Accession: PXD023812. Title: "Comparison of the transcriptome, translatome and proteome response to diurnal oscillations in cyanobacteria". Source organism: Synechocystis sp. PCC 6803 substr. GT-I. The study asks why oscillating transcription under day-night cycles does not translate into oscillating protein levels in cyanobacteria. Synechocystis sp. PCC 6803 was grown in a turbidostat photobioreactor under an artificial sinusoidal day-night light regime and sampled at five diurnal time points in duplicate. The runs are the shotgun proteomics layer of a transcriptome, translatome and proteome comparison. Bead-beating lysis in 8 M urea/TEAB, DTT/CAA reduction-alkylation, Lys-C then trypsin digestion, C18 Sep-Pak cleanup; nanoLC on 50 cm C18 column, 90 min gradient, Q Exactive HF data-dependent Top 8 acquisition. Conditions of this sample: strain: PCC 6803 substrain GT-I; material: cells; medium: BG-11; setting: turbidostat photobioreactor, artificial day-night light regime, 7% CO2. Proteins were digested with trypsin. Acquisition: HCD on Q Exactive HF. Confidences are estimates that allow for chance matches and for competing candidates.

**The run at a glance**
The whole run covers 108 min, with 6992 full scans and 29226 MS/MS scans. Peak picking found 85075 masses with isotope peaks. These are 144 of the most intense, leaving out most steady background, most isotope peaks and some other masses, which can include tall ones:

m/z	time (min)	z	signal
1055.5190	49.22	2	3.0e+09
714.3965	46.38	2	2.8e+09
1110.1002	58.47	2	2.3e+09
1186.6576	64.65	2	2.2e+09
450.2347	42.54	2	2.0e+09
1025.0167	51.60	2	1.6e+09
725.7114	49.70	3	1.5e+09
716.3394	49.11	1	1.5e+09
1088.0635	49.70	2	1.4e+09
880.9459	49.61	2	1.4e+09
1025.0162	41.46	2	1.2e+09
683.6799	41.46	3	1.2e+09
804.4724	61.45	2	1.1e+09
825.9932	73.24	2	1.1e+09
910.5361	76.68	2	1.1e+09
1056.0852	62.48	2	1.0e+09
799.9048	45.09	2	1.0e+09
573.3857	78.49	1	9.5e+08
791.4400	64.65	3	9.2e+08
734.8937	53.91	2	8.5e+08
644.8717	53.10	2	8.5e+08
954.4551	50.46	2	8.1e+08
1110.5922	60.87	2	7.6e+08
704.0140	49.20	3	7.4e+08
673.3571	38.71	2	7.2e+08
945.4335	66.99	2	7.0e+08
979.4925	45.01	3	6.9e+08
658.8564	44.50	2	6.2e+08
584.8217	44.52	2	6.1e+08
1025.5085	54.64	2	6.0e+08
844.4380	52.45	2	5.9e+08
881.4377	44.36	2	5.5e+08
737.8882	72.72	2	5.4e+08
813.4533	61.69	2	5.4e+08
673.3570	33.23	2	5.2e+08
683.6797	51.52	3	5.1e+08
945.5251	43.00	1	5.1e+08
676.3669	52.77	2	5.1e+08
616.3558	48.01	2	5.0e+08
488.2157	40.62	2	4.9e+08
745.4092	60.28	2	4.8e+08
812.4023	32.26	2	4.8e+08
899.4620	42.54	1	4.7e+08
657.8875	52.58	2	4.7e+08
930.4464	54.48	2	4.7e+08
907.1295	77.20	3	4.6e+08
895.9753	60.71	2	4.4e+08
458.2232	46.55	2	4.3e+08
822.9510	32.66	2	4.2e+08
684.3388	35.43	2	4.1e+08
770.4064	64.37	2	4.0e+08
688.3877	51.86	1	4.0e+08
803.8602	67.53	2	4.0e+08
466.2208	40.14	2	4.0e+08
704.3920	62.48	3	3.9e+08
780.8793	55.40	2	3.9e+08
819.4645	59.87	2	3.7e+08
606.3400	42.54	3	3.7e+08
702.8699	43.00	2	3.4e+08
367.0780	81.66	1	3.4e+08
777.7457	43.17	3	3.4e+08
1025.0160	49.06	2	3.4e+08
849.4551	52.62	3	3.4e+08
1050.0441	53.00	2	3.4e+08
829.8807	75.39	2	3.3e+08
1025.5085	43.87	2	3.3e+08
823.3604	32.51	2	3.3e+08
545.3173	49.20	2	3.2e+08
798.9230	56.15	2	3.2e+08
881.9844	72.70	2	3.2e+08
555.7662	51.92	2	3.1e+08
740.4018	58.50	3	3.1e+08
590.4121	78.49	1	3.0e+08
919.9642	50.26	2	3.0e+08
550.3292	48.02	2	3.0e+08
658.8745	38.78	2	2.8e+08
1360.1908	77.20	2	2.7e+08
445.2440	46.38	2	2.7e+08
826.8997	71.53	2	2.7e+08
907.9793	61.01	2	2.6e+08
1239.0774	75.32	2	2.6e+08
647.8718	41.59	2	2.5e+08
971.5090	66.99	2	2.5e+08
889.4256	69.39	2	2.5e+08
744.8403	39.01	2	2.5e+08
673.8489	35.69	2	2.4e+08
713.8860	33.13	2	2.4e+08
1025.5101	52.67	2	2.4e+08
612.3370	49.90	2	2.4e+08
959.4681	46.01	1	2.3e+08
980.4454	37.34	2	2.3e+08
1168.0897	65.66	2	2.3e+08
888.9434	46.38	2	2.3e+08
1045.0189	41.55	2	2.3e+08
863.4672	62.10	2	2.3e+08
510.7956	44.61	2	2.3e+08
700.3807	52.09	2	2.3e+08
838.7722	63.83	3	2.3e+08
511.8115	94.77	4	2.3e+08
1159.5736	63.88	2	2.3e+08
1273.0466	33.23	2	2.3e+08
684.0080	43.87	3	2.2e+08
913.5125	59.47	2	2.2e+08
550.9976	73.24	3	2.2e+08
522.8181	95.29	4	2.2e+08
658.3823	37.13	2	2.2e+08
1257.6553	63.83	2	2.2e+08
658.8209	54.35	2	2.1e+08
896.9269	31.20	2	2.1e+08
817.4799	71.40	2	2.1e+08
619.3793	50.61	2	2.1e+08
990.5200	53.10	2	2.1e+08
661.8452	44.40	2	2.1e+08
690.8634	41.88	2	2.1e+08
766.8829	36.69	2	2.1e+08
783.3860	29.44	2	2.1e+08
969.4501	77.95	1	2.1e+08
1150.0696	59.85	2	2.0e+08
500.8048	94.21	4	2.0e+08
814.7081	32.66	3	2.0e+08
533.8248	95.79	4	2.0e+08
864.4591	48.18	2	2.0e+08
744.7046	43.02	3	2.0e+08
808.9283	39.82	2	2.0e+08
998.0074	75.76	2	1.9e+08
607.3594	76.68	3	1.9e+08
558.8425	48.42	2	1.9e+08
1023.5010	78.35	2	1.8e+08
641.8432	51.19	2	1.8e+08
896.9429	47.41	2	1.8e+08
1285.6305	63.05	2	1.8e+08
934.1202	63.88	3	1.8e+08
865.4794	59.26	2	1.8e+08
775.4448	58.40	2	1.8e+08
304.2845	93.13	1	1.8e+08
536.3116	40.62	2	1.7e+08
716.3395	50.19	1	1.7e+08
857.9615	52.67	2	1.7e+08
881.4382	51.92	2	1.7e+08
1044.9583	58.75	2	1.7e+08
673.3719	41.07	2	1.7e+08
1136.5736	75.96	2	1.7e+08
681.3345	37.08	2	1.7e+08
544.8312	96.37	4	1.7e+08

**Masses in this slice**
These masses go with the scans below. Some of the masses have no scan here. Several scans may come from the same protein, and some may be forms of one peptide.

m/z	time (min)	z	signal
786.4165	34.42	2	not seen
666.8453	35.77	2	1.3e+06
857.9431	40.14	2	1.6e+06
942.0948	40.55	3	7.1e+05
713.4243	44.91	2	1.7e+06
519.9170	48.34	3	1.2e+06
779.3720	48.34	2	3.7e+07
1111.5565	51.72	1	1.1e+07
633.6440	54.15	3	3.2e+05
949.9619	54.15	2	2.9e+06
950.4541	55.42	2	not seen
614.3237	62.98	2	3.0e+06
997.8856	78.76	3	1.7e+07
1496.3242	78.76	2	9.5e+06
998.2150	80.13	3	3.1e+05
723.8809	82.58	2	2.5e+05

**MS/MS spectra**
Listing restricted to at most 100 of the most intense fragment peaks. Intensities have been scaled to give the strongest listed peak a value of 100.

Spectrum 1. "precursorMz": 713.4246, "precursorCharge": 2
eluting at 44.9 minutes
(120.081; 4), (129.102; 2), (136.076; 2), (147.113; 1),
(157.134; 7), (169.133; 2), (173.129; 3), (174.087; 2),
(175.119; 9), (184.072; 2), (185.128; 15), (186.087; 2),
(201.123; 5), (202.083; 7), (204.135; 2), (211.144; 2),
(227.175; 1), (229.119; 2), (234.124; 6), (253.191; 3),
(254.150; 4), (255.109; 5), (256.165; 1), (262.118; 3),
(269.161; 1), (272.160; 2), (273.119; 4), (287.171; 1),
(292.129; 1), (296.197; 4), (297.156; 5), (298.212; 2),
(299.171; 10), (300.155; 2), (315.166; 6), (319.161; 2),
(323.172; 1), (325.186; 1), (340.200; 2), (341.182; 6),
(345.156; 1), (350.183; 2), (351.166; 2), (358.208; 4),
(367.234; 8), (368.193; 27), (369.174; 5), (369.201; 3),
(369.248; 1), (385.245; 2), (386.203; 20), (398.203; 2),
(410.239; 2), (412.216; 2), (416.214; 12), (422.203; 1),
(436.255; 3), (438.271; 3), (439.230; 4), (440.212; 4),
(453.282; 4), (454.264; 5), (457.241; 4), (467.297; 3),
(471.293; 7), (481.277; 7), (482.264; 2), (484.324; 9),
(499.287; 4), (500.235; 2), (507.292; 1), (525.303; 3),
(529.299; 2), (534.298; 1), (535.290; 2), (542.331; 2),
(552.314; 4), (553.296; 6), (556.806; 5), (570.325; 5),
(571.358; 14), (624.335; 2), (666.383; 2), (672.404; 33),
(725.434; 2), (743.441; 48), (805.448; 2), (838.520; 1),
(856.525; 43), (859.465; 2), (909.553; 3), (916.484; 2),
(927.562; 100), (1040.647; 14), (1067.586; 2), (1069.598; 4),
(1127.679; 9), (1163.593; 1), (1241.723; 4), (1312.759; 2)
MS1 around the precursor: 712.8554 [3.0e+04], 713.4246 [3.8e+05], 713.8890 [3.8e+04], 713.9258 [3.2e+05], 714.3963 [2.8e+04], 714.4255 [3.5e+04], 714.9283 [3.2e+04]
Best hit: IANSIALATSPIVR
Confidence: very strong
Source protein: Zeta-carotene desaturase (crtQ, P74306)
Fragment annotation: 157.134 [a2], 173.129 [int SI-CO], 174.087 [int NS-CO], 175.119 [y1], 184.072 [int NS-H2O], 185.128 [b2], 186.087 [int AN], 201.123 [int SI], 202.083 [int NS], 211.144 [int PI], 254.150 [int SIA-H2O], 255.109 [int ANS-H2O], 256.165 [int ALA], 272.160 [int SIA], 273.119 [int ANS], 297.156 [int NSI-H2O], 298.212 [int IAL], 299.171 [b3], 315.166 [int NSI], 358.208 [a4], 368.193 [b4-H2O], 369.174 [b4-NH3], 369.248 [int IALA], 385.245 [int SIAL], 386.203 [b4], 467.297 [y4-NH3], 471.293 [a5], 481.277 [b5-H2O], 482.264 [b5-NH3], 484.324 [y4], 499.287 [b5], 542.331 [a6], 552.314 [b6-H2O], 553.296 [b6-NH3], 570.325 [b6], 571.358 [y5], 666.383 [b7-NH3], 672.404 [y6], 725.434 [y7-H2O], 743.441 [y7], 838.520 [y8-H2O], 856.525 [y8], 909.553 [y9-H2O], 927.562 [y9], 1040.647 [y10], 1127.679 [y11], 1241.723 [y12], 1312.759 [y13]

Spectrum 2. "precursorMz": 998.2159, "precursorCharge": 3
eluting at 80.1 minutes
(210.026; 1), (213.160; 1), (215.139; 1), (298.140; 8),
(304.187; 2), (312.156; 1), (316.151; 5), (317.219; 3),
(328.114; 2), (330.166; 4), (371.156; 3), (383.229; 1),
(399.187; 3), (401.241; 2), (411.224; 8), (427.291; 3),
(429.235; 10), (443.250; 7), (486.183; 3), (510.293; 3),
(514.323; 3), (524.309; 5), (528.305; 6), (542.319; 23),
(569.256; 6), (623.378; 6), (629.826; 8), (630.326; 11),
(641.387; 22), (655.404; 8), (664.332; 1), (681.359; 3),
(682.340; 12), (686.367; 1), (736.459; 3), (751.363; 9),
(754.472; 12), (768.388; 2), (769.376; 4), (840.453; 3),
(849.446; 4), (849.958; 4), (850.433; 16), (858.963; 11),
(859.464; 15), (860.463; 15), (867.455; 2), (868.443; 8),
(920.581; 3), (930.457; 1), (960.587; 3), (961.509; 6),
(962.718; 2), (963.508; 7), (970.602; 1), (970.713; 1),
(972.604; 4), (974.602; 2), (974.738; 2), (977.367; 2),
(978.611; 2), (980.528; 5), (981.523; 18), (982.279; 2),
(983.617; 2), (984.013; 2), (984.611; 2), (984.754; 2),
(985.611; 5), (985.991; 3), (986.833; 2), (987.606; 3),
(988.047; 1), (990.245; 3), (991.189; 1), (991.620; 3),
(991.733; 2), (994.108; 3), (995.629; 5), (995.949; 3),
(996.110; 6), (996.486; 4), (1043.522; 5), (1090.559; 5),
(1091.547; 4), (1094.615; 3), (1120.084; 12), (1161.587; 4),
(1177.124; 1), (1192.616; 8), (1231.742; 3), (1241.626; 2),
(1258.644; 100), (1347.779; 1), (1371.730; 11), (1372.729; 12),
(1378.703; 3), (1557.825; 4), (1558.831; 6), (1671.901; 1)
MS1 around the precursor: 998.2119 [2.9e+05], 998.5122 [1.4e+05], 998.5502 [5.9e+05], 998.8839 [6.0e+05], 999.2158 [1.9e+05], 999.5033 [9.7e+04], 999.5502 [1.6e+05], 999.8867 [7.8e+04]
Best hit: VDTLIVIPN(deam)N(deam)QLLSVIPAETPLQEAFR
Confidence: weak
Runners-up: VDTLIVIPN(deam)NQ(deam)LLSVIPAETPLQEAFR, very weak; VDTLIVIPNN(deam)Q(deam)LLSVIPAETPLQEAFR, very weak
Positional isomers that this scan does not fully resolve.
Source protein: Cell division protein FtsZ (ftsZ, P73456)
Fragment annotation for the leading candidate: 213.160 [int IV], 215.139 [int TL], 298.140 [b3-H2O], 312.156 [int DTL-H2O], 316.151 [b3], 328.114 [int PN(deam)N(deam)], 330.166 [int DTL], 399.187 [int PAET], 401.241 [a4], 411.224 [b4-H2O], 427.291 [int TLIV], 429.235 [b4], 443.250 [int DTLI], 514.323 [a5], 524.309 [b5-H2O], 542.319 [b5], 569.256 [int PN(deam)N(deam)QL], 623.378 [b6-H2O], 629.826 [y11++], 630.326 [y11++ isotope], 641.387 [b6], 682.340 [int PN(deam)N(deam)QLL], 686.367 [y12++], 736.459 [b7-H2O], 754.472 [b7], 860.463 [y7], 961.509 [y8], 1090.559 [y9], 1120.084 [y20++], 1161.587 [y10], 1192.616 [b11-NH3], 1241.626 [y11-NH3], 1258.644 [y11], 1371.730 [y12], 1372.729 [y12 isotope], 1557.825 [y14], 1558.831 [y14 isotope]

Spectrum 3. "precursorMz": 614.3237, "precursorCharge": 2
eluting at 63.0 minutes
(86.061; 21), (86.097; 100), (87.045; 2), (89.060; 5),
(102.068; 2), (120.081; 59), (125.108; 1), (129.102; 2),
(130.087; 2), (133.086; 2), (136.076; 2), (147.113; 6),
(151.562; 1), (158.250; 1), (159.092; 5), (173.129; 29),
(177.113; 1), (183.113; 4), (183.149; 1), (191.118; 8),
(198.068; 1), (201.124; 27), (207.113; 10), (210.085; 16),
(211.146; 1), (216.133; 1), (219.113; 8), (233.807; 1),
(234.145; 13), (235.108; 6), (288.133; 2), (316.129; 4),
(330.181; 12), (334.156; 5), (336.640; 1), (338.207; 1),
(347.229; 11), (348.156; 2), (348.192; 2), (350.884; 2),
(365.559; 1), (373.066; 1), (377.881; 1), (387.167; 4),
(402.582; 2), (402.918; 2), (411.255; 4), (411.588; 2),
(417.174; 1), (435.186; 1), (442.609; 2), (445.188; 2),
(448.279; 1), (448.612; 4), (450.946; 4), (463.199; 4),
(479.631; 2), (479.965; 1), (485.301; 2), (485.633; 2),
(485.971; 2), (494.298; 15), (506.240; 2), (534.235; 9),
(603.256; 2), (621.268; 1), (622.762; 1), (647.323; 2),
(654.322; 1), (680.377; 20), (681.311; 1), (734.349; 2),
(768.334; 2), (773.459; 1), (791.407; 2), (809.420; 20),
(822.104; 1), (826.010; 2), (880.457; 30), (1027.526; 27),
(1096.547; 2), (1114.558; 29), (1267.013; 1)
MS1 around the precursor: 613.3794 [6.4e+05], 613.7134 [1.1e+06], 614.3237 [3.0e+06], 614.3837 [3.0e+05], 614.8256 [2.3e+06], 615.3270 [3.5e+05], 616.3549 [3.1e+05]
Best hit: ISFAEWFLSK
Confidence: very strong
Source protein: Zeta-carotene desaturase (crtQ, P74306)
Fragment annotation: 86.097 [Imm-L/I], 120.081 [Imm-F], 129.102 [y1-H2O], 130.087 [y1-NH3], 147.113 [y1], 159.092 [Imm-W], 173.129 [a2], 183.113 [b2-H2O], 191.118 [int FA-CO], 201.124 [b2], 207.113 [int SF-CO], 216.133 [y2-H2O], 219.113 [int FA], 234.145 [y2], 235.108 [int SF], 288.133 [int EW-CO], 316.129 [int EW], 330.181 [b3-H2O], 334.156 [int WF], 347.229 [y3], 348.156 [int FAE], 348.192 [b3], 387.167 [int AEW], 435.186 [int SFAE], 445.188 [int EWF-H2O], 463.199 [int EWF], 494.298 [y4], 534.235 [int FAEW], 680.377 [y5], 734.349 [b6], 791.407 [y6-H2O], 809.420 [y6], 880.457 [y7], 1027.526 [y8], 1096.547 [y9-H2O], 1114.558 [y9]

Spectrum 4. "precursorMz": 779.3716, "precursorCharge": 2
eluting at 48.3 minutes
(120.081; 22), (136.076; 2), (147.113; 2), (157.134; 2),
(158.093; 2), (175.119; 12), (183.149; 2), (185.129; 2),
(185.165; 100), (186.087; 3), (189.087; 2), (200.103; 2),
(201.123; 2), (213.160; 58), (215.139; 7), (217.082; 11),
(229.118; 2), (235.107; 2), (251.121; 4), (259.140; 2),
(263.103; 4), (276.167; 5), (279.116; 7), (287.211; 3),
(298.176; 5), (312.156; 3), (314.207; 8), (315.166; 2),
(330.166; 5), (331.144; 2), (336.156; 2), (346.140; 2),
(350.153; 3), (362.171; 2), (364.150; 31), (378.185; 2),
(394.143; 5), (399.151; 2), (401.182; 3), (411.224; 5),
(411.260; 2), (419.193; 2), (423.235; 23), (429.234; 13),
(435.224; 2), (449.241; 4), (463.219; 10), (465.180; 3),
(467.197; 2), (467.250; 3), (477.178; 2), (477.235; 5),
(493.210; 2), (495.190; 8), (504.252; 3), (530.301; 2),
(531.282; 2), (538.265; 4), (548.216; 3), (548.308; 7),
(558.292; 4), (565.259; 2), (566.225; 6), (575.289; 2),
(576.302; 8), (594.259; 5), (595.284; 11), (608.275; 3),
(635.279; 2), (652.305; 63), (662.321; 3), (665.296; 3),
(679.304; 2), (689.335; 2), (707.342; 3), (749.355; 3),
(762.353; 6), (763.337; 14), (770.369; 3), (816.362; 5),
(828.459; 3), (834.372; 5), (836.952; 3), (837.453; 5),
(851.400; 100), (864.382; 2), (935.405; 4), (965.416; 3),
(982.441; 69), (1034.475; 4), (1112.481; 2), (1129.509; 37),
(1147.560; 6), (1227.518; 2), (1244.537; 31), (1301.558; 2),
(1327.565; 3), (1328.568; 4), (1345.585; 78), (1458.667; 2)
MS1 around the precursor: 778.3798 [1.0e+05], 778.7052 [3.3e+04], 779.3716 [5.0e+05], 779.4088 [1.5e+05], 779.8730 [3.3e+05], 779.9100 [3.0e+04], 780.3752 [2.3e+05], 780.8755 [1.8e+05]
Best hit: VITDFMAQGGDFTR
Confidence: very strong
Source protein: Peptidyl-prolyl cis-trans isomerase slr1251 (slr1251, P73789)
Fragment annotation: 120.081 [Imm-F], 158.093 [y1-NH3], 175.119 [y1], 185.165 [a2], 186.087 [int QG], 189.087 [int TD-CO], 200.103 [int AQ], 213.160 [b2], 215.139 [int IT], 217.082 [int TD], 235.107 [int DF-CO], 251.121 [int FM-CO], 259.140 [y2-NH3], 263.103 [int DF], 276.167 [y2], 279.116 [int FM], 312.156 [int ITD-H2O], 314.207 [b3], 330.166 [int ITD], 331.144 [int MAQ], 346.140 [int TDF-H2O], 350.153 [int FMA], 364.150 [int TDF], 394.143 [int DFM], 411.224 [b4-H2O], 423.235 [y3], 429.234 [b4], 465.180 [int DFMA], 477.235 [int ITDF], 495.190 [int TDFM], 538.265 [y4], 548.308 [a5], 558.292 [b5-H2O], 565.259 [y10++], 576.302 [b5], 595.284 [y5], 635.279 [y6-NH3], 652.305 [y6], 689.335 [b6-H2O], 707.342 [b6], 762.353 [y7-H2O], 763.337 [y7-NH3], 770.369 [prec-H2O++], 834.372 [y8-NH3], 851.400 [y8], 965.416 [y9-NH3], 982.441 [y9], 1112.481 [y10-NH3], 1129.509 [y10], 1227.518 [y11-NH3], 1244.537 [y11], 1327.565 [y12-H2O], 1328.568 [y12-NH3], 1345.585 [y12], 1458.667 [y13]
Likely also present: FYNALM(ox)DAQGIDLDSSASGQGR (3+, m/z 778.02): 504.252 [y5], 575.289 [y6], 662.321 [y7], 749.355 [y8], 864.382 [y9]

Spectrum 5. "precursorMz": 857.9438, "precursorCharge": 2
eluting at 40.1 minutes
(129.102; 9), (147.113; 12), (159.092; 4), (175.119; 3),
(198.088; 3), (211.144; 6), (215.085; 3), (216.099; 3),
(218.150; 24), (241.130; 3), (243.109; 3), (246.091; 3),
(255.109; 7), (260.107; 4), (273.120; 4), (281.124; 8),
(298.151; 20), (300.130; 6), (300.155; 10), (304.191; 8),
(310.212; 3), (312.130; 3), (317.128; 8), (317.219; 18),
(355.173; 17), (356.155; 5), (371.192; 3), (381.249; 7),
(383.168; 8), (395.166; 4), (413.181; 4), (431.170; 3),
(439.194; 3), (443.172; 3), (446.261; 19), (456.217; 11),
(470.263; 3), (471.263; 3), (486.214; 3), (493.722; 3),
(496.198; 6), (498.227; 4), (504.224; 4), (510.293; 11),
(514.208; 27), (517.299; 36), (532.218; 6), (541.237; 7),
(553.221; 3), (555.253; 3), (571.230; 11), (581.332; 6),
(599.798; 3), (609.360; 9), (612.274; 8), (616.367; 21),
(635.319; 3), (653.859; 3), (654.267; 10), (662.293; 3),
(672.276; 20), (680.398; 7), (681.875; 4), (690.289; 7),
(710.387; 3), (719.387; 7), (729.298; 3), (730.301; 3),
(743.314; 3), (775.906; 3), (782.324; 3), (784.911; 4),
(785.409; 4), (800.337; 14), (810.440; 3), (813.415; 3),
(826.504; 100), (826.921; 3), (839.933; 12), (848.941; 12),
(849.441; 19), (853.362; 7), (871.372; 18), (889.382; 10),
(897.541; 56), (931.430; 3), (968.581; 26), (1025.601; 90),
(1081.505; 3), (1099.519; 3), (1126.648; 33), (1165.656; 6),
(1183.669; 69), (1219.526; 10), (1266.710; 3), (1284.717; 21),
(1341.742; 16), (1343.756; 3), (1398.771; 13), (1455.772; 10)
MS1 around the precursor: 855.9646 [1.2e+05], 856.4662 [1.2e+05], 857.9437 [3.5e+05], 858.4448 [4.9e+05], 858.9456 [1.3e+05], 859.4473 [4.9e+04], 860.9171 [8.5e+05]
Best hit: AGMGGGTGTGAAPIVAEVAK
Confidence: very strong
Source protein: Cell division protein FtsZ (ftsZ, P73456)
Fragment annotation: 129.102 [y1-H2O], 147.113 [y1], 198.088 [int GGT-H2O], 211.144 [int PI], 216.099 [int GGT], 218.150 [y2], 246.091 [int GMG], 260.107 [b3], 273.120 [int GGGT], 300.155 [int VAE], 310.212 [int PIV], 317.128 [b4], 317.219 [y3], 371.192 [int AEVA], 381.249 [int APIV], 431.170 [b6], 446.261 [y4], 504.224 [a7], 510.293 [int PIVAE], 514.208 [b7-H2O], 517.299 [y5], 532.218 [b7], 571.230 [b8-H2O], 609.360 [int PIVAEV], 616.367 [y6], 662.293 [a9], 672.276 [b9-H2O], 690.289 [b9], 719.387 [y17-H2O++], 729.298 [b10-H2O], 784.911 [y18-H2O++], 785.409 [y18-NH3++], 800.337 [b11-H2O], 813.415 [y19-H2O++], 826.504 [y8], 848.941 [prec-H2O++], 849.441 [prec-H2O++ isotope], 871.372 [b12-H2O], 889.382 [b12], 897.541 [y9], 968.581 [y10], 1025.601 [y11], 1081.505 [b14-H2O], 1099.519 [b14], 1126.648 [y12], 1165.656 [y13-H2O], 1183.669 [y13], 1266.710 [y14-H2O], 1284.717 [y14], 1341.742 [y15], 1398.771 [y16], 1455.772 [y17]

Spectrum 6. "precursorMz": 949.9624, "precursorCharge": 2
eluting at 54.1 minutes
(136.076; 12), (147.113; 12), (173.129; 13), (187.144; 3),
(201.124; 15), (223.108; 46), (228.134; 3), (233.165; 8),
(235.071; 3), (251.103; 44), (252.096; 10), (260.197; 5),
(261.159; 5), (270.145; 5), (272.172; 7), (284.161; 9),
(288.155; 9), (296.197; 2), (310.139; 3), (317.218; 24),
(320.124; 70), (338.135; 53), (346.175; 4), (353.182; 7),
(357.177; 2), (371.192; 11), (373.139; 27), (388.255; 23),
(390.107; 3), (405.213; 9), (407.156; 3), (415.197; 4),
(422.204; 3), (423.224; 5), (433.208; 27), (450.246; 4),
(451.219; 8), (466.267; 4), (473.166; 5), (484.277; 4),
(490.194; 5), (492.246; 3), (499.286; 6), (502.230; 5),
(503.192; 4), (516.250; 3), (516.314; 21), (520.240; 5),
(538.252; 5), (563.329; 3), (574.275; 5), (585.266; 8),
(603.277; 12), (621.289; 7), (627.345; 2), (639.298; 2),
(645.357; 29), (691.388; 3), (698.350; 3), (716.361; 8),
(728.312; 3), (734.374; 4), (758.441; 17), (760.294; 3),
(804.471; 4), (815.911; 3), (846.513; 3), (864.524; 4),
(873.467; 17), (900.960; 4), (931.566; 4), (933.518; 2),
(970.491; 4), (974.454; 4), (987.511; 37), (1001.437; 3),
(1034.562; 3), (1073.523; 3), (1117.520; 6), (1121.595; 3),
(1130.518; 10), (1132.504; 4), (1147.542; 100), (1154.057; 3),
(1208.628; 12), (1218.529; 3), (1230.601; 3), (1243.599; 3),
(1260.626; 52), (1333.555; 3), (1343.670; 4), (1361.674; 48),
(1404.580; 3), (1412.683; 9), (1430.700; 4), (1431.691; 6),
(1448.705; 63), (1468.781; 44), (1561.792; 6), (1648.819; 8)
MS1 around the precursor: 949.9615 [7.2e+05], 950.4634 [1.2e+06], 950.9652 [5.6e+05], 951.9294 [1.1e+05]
Best hit: SYSLSTLC(cam)NDIEQAGLK
Confidence: very strong
Source protein: Slr1618 protein (slr1618, P72896)
Fragment annotation: 136.076 [Imm-Y], 147.113 [y1], 173.129 [int SL-CO], 201.124 [int SL], 223.108 [a2], 251.103 [b2], 260.197 [y2], 270.145 [int SLS-H2O], 288.155 [int SLS], 310.139 [a3], 317.218 [y3], 320.124 [b3-H2O], 338.135 [b3], 353.182 [int IEQ-H2O], 371.192 [int IEQ], 388.255 [y4], 390.107 [int C(cam)ND], 423.224 [a4], 433.208 [b4-H2O], 451.219 [b4], 499.286 [y5-NH3], 503.192 [int LC(cam)ND], 516.314 [y5], 520.240 [b5-H2O], 538.252 [b5], 574.275 [y10++], 621.289 [b6-H2O], 627.345 [y6-H2O], 639.298 [b6], 645.357 [y6], 734.374 [b7-H2O], 758.441 [y7], 815.911 [y15-H2O++], 873.467 [y8], 970.491 [y9-NH3], 987.511 [y9], 1130.518 [y10-NH3], 1147.542 [y10], 1243.599 [y11-NH3], 1260.626 [y11], 1343.670 [y12-H2O], 1361.674 [y12], 1430.700 [y13-H2O], 1431.691 [y13-NH3], 1448.705 [y13], 1561.792 [y14], 1648.819 [y15]

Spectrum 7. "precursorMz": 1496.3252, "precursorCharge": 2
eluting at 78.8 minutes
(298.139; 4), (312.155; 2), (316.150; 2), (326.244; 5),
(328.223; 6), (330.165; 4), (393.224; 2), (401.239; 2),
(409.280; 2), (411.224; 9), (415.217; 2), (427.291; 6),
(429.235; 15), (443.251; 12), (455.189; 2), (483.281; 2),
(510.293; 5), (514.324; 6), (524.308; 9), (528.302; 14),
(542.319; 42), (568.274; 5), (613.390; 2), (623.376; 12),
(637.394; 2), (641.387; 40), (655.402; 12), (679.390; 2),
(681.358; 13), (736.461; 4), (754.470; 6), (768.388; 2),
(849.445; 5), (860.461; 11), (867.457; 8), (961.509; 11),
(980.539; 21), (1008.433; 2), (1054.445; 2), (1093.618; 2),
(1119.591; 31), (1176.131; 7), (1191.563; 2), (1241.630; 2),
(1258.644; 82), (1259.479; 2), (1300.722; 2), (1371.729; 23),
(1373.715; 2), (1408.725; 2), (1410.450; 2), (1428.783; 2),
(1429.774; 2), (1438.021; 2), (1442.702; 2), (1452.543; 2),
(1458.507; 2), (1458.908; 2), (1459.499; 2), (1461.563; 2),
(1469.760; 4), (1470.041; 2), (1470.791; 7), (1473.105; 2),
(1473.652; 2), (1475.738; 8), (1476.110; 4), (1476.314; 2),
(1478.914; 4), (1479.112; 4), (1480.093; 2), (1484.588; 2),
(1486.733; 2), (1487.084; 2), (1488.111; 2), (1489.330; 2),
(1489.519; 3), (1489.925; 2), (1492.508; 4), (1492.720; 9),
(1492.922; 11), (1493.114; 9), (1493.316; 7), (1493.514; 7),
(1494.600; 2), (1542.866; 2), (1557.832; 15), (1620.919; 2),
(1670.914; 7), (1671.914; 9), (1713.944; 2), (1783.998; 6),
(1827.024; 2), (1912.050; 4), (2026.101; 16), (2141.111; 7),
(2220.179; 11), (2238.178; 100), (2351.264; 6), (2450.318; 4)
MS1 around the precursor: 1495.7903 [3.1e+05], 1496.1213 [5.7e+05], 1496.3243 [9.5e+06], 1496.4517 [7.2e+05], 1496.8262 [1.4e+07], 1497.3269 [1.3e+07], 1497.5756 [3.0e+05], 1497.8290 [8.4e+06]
Best hit: VDTLIVIPN(deam)NQLLSVIPAETPLQEAFR
Confidence: strong
Source protein: Cell division protein FtsZ (ftsZ, P73456)
Fragment annotation: 298.139 [b3-H2O], 312.155 [int DTL-H2O], 316.150 [b3], 326.244 [int LIV], 328.223 [int TLI], 330.165 [int DTL], 393.224 [y3], 401.239 [a4], 411.224 [b4-H2O], 427.291 [int TLIV], 429.235 [b4], 443.251 [int DTLI], 455.189 [int PN(deam)NQ], 514.324 [a5], 524.308 [b5-H2O], 542.319 [b5], 568.274 [int PN(deam)NQL], 613.390 [a6], 623.376 [b6-H2O], 641.387 [b6], 681.358 [int PN(deam)NQLL], 736.461 [b7-H2O], 754.470 [b7], 860.461 [y7], 961.509 [y8], 1119.591 [y20++], 1176.131 [y21++], 1258.644 [y11], 1371.729 [y12], 1470.791 [y13], 1557.832 [y14], 1620.919 [b15], 1670.914 [y15], 1671.914 [y15 isotope], 1783.998 [y16], 1912.050 [y17], 2026.101 [y18], 2141.111 [y19], 2220.179 [y20-H2O], 2238.178 [y20], 2351.264 [y21], 2450.318 [y22]

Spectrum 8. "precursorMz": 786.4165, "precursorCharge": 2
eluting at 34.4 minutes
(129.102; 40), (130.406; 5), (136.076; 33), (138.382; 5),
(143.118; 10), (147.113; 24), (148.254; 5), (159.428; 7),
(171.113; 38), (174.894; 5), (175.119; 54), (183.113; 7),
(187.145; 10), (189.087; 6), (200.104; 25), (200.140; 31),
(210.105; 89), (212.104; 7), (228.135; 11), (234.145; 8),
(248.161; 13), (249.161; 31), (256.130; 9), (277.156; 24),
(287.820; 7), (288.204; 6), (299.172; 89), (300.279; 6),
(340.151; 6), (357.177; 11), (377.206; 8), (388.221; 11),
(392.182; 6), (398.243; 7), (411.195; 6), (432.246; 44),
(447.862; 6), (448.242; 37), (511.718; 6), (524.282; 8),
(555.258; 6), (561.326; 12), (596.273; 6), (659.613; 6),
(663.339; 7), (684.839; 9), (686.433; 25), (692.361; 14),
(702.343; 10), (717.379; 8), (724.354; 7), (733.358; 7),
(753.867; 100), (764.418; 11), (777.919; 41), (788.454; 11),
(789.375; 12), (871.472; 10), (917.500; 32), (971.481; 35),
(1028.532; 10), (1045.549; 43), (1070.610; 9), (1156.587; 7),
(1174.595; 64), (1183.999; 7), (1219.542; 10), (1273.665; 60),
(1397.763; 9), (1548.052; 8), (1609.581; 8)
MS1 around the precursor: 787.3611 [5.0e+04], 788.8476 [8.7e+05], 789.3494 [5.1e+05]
Best hit: VAQVEQENLIAETK
Confidence: very strong
Source protein: Chloroplast import-associated channel IAP75 (IAP75, P73472)
Fragment annotation: 129.102 [y1-H2O], 143.118 [a2], 147.113 [y1], 171.113 [b2], 248.161 [y2], 299.172 [b3], 357.177 [int QVE], 377.206 [y3], 398.243 [b4], 448.242 [y4], 561.326 [y5], 692.361 [y12-H2O++], 777.919 [prec-NH3++], 788.454 [y7], 917.500 [y8], 1028.532 [y9-NH3], 1045.549 [y9], 1156.587 [y10-H2O], 1174.595 [y10], 1273.665 [y11]

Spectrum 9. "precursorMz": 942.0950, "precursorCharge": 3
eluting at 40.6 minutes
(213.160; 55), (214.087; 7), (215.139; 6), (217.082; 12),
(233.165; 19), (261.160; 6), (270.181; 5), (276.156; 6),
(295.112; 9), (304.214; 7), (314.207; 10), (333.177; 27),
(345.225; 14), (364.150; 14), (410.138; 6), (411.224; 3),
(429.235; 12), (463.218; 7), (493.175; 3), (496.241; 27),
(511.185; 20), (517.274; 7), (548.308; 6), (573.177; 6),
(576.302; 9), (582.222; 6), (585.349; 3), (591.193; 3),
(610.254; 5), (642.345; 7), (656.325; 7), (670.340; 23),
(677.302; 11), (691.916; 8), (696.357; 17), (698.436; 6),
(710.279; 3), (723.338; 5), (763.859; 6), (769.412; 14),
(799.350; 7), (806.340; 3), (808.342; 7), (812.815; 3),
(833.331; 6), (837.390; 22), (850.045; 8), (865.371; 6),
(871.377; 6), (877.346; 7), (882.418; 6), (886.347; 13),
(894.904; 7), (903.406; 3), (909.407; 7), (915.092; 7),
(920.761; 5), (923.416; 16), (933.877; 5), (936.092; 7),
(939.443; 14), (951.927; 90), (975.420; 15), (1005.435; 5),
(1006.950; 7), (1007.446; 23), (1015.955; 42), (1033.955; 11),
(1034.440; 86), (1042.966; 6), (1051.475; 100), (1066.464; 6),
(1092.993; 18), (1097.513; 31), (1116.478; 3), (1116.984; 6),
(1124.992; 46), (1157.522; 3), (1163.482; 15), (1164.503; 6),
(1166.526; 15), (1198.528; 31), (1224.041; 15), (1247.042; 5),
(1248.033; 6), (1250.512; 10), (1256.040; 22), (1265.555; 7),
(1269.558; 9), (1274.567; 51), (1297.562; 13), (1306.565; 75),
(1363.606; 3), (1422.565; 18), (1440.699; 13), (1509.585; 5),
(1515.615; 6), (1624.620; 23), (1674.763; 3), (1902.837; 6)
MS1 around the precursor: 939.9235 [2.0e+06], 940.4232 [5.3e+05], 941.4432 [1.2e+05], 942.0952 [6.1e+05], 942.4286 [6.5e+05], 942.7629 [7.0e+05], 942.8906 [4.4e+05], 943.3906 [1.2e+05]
Compared with scan 4, this peptide measures about 1266.53 Da heavier. The peaks in common include that scan's b2, b3, b4 and b5. Moved by the same mass, divided by the ion's charge: that scan's y10++ to 1198.528 (y23++ here).
Best hit: VITDFM(ox)AQGGDFTRGN(deam)GTGGESIYGEK
Confidence: very strong
Source protein: Peptidyl-prolyl cis-trans isomerase slr1251 (slr1251, P73789)
Fragment annotation: 213.160 [b2], 215.139 [int IT], 217.082 [int TD], 276.156 [y2], 295.112 [int FM(ox)], 314.207 [b3], 333.177 [y3], 364.150 [int TDF], 410.138 [int DFM(ox)], 411.224 [b4-H2O], 429.235 [b4], 463.218 [int IYGE], 496.241 [y4], 511.185 [int TDFM(ox)], 548.308 [a5], 576.302 [b5], 696.357 [y6], 723.338 [b6], 763.859 [y15++], 837.390 [y16++], 871.377 [y25+++], 882.418 [y8], 894.904 [y17++], 920.761 [prec-CH4SO+++], 923.416 [y18++], 936.092 [prec-H2O+++], 939.443 [y9], 951.927 [y19++], 1006.950 [y20-H2O++], 1007.446 [y20-NH3++], 1015.955 [y20++], 1042.966 [y21-NH3++], 1051.475 [y21++], 1092.993 [y22-CH4SO++], 1097.513 [y11], 1116.478 [y22-NH3++], 1116.984 [y22-NH3++ isotope], 1124.992 [y22++], 1166.526 [y23-CH4SO++], 1198.528 [y23++], 1224.041 [y24-CH4SO++], 1247.042 [y24-H2O++], 1256.040 [y24++], 1269.558 [y13], 1274.567 [y25-CH4SO++], 1297.562 [y25-H2O++], 1306.565 [y25++], 1902.837 [y19]

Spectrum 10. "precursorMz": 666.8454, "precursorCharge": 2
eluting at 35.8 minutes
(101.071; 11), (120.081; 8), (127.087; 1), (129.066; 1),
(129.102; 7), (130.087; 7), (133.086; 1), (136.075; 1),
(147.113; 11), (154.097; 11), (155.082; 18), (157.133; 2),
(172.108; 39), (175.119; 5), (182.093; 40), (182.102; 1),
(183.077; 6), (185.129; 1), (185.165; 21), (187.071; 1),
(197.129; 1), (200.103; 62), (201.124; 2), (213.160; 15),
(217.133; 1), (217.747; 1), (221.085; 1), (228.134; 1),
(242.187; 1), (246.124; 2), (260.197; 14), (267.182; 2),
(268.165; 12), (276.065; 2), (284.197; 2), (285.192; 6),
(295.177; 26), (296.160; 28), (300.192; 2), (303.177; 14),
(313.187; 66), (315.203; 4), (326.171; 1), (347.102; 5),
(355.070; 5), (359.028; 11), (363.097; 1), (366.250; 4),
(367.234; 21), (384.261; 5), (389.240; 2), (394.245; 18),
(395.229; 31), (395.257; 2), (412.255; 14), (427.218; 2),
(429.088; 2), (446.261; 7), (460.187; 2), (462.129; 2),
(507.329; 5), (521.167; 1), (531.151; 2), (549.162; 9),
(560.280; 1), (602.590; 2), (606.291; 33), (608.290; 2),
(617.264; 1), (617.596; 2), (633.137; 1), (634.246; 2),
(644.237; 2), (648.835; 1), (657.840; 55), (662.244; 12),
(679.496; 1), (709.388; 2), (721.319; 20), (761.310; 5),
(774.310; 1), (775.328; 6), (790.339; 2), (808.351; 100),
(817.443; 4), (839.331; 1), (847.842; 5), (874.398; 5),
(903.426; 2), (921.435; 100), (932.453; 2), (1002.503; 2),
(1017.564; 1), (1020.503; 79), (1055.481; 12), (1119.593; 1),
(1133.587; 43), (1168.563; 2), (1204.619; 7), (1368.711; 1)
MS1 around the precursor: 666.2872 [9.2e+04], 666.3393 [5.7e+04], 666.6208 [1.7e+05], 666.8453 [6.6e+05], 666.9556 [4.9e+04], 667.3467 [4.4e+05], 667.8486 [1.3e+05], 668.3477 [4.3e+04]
Best hit: QAIVISDC(cam)GEIK
Confidence: very strong
Source protein: Peptidyl-prolyl cis-trans isomerase slr1251 (slr1251, P73789)
Fragment annotation: 101.071 [a1], 129.102 [y1-H2O], 130.087 [y1-NH3], 147.113 [y1], 157.133 [int AI-CO], 172.108 [a2], 182.093 [b2-H2O], 183.077 [b2-NH3], 185.129 [int AI], 185.165 [int IV-CO], 187.071 [int GE], 200.103 [b2], 201.124 [int IS], 213.160 [int IV], 242.187 [y2-H2O], 260.197 [y2], 276.065 [int DC(cam)], 284.197 [int AIV], 285.192 [a3], 295.177 [b3-H2O], 296.160 [b3-NH3], 300.192 [int VIS], 313.187 [b3], 347.102 [int C(cam)GE], 363.097 [int SDC(cam)], 384.261 [a4], 389.240 [y3], 394.245 [b4-H2O], 395.229 [b4-NH3], 412.255 [b4], 446.261 [y4], 460.187 [int C(cam)GEI], 462.129 [int DC(cam)GE], 507.329 [b5-H2O], 606.291 [y5], 657.840 [prec-H2O++], 709.388 [b7-H2O], 721.319 [y6], 790.339 [y7-H2O], 808.351 [y7], 903.426 [y8-H2O], 921.435 [y8], 1020.503 [y9], 1055.481 [b10-H2O], 1133.587 [y10], 1168.563 [b11-H2O], 1204.619 [y11]

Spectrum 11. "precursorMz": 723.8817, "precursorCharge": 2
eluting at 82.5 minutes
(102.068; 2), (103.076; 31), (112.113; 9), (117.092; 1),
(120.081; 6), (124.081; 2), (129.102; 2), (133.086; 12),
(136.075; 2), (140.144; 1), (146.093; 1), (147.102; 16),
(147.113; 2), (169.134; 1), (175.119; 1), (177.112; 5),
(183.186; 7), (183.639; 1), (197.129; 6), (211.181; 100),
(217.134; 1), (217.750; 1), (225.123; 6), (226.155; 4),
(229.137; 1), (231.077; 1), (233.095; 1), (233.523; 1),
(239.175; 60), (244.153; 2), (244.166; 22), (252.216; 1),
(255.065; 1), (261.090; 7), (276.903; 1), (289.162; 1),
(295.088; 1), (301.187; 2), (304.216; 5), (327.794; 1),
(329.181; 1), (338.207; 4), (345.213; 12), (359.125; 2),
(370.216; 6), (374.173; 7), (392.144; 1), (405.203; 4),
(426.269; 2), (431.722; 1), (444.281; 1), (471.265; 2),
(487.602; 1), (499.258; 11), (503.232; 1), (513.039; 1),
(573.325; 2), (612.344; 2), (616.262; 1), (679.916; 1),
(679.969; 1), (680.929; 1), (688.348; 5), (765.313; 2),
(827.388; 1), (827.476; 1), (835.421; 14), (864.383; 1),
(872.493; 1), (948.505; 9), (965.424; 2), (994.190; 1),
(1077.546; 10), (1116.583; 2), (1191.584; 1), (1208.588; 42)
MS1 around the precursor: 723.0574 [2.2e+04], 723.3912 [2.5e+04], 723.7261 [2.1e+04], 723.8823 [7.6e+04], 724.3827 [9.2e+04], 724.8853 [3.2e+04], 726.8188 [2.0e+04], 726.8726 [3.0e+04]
Best hit: (+26)-IVMELFDEVTPK
Confidence: moderate
Source protein: Peptidyl-prolyl cis-trans isomerase slr1251 (slr1251, P73789), if the peptide is right
Fragment annotation: 112.113 [a1], 120.081 [Imm-F], 129.102 [y1-H2O], 147.113 [y1], 211.181 [a2], 226.155 [y2-H2O], 233.095 [int ME-CO], 239.175 [b2], 244.166 [y2], 261.090 [int ME], 345.213 [y3], 370.216 [b3], 374.173 [int MEL], 392.144 [int FDE], 426.269 [y4-H2O], 444.281 [y4], 471.265 [a4], 499.258 [b4], 573.325 [y5], 612.344 [b5], 688.348 [y6], 835.421 [y7], 948.505 [y8], 1077.546 [y9], 1208.588 [y10]

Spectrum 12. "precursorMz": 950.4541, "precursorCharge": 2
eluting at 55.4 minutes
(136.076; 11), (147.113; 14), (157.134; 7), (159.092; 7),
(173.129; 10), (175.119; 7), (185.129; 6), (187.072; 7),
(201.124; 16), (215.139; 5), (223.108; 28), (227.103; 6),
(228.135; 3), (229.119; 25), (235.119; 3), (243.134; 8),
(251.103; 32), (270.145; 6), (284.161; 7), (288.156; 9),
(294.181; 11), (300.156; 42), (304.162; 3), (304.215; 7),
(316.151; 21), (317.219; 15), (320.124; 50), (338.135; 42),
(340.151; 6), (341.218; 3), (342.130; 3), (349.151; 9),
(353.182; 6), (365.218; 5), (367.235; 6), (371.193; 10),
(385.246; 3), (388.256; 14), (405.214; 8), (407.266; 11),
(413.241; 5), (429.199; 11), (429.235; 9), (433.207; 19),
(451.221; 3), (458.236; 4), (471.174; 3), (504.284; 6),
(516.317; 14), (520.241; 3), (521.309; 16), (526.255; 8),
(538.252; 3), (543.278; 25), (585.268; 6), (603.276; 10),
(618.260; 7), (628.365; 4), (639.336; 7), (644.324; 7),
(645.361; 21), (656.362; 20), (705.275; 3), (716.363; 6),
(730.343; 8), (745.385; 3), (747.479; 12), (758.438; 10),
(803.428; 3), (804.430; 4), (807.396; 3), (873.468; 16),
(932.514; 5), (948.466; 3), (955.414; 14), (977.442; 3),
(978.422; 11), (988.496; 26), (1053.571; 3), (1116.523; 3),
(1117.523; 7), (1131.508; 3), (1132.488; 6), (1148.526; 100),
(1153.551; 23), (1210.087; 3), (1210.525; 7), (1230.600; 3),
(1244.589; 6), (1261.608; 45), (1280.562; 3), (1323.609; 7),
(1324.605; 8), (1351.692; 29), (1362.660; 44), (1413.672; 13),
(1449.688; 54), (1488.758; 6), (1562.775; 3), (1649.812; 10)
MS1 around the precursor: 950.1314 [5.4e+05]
Relative to scan 6, the neutral mass is about 0.98 Da heavier. The peaks in common include that scan's b5, y1, y3, y4, y5, y6, y7 and y8. Moved by the same mass: scan 6's y9 to 988.496, y10 to 1148.526, y11 to 1261.608, y12 to 1362.660, y13 to 1449.688.
Best hit: SYSLSTLC(cam)N(deam)DIEQAGLK
Confidence: very strong
Source protein: Slr1618 protein (slr1618, P72896)
Fragment annotation: 136.076 [Imm-Y], 147.113 [y1], 173.129 [int SL-CO], 201.124 [int SL], 215.139 [int TL], 223.108 [a2], 229.119 [int DI], 243.134 [int IE], 251.103 [b2], 270.145 [int SLS-H2O], 288.156 [int SLS], 317.219 [y3], 320.124 [b3-H2O], 338.135 [b3], 353.182 [int IEQ-H2O], 371.193 [int IEQ], 388.256 [y4], 433.207 [b4-H2O], 451.221 [b4], 516.317 [y5], 520.241 [b5-H2O], 538.252 [b5], 645.361 [y6], 758.438 [y7], 873.468 [y8], 988.496 [y9], 1131.508 [y10-NH3], 1148.526 [y10], 1244.589 [y11-NH3], 1261.608 [y11], 1362.660 [y12], 1449.688 [y13], 1562.775 [y14], 1649.812 [y15]

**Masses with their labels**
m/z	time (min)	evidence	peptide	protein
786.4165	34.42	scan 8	VAQVEQENLIAETK	IAP75
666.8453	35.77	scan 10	QAIVISDC(cam)GEIK	slr1251
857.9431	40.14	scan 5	AGMGGGTGTGAAPIVAEVAK	ftsZ
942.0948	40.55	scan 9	VITDFM(ox)AQGGDFTRGN(deam)GTGGESIYGEK	slr1251
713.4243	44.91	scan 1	IANSIALATSPIVR	crtQ
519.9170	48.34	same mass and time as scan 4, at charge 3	VITDFMAQGGDFTR	slr1251
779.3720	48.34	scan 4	VITDFMAQGGDFTR	slr1251
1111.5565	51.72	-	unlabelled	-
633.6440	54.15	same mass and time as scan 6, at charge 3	SYSLSTLC(cam)NDIEQAGLK	Slr1618 protein (P72896)
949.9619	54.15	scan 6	SYSLSTLC(cam)NDIEQAGLK	Slr1618 protein (P72896)
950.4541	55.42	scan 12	SYSLSTLC(cam)N(deam)DIEQAGLK	Slr1618 protein (P72896)
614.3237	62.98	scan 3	ISFAEWFLSK	crtQ
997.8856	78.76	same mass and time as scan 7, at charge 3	VDTLIVIPN(deam)NQLLSVIPAETPLQEAFR	ftsZ
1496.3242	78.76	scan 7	VDTLIVIPN(deam)NQLLSVIPAETPLQEAFR	ftsZ
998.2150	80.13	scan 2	VDTLIVIPN(deam)N(deam)QLLSVIPAETPLQEAFR (site uncertain)	ftsZ
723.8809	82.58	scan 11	(+26)-IVMELFDEVTPK (uncertain)	slr1251, if the peptide is right

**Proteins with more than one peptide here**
- Scans 1 and 3: 2 peptides of Zeta-carotene desaturase (crtQ, P74306). These scans cover residues 124-137 and 155-164 of its 489 residues.
- Scans 2, 5 and 7: 2 peptides of Cell division protein FtsZ (ftsZ, P73456). These scans cover residues 158-177 and 213-239 of its 430 residues.
- Scans 4, 9 and 10: 3 peptides of Peptidyl-prolyl cis-trans isomerase slr1251 (slr1251, P73789). These scans cover residues 62-88 and 160-171 of its 171 residues. Scan 11 may belong here too.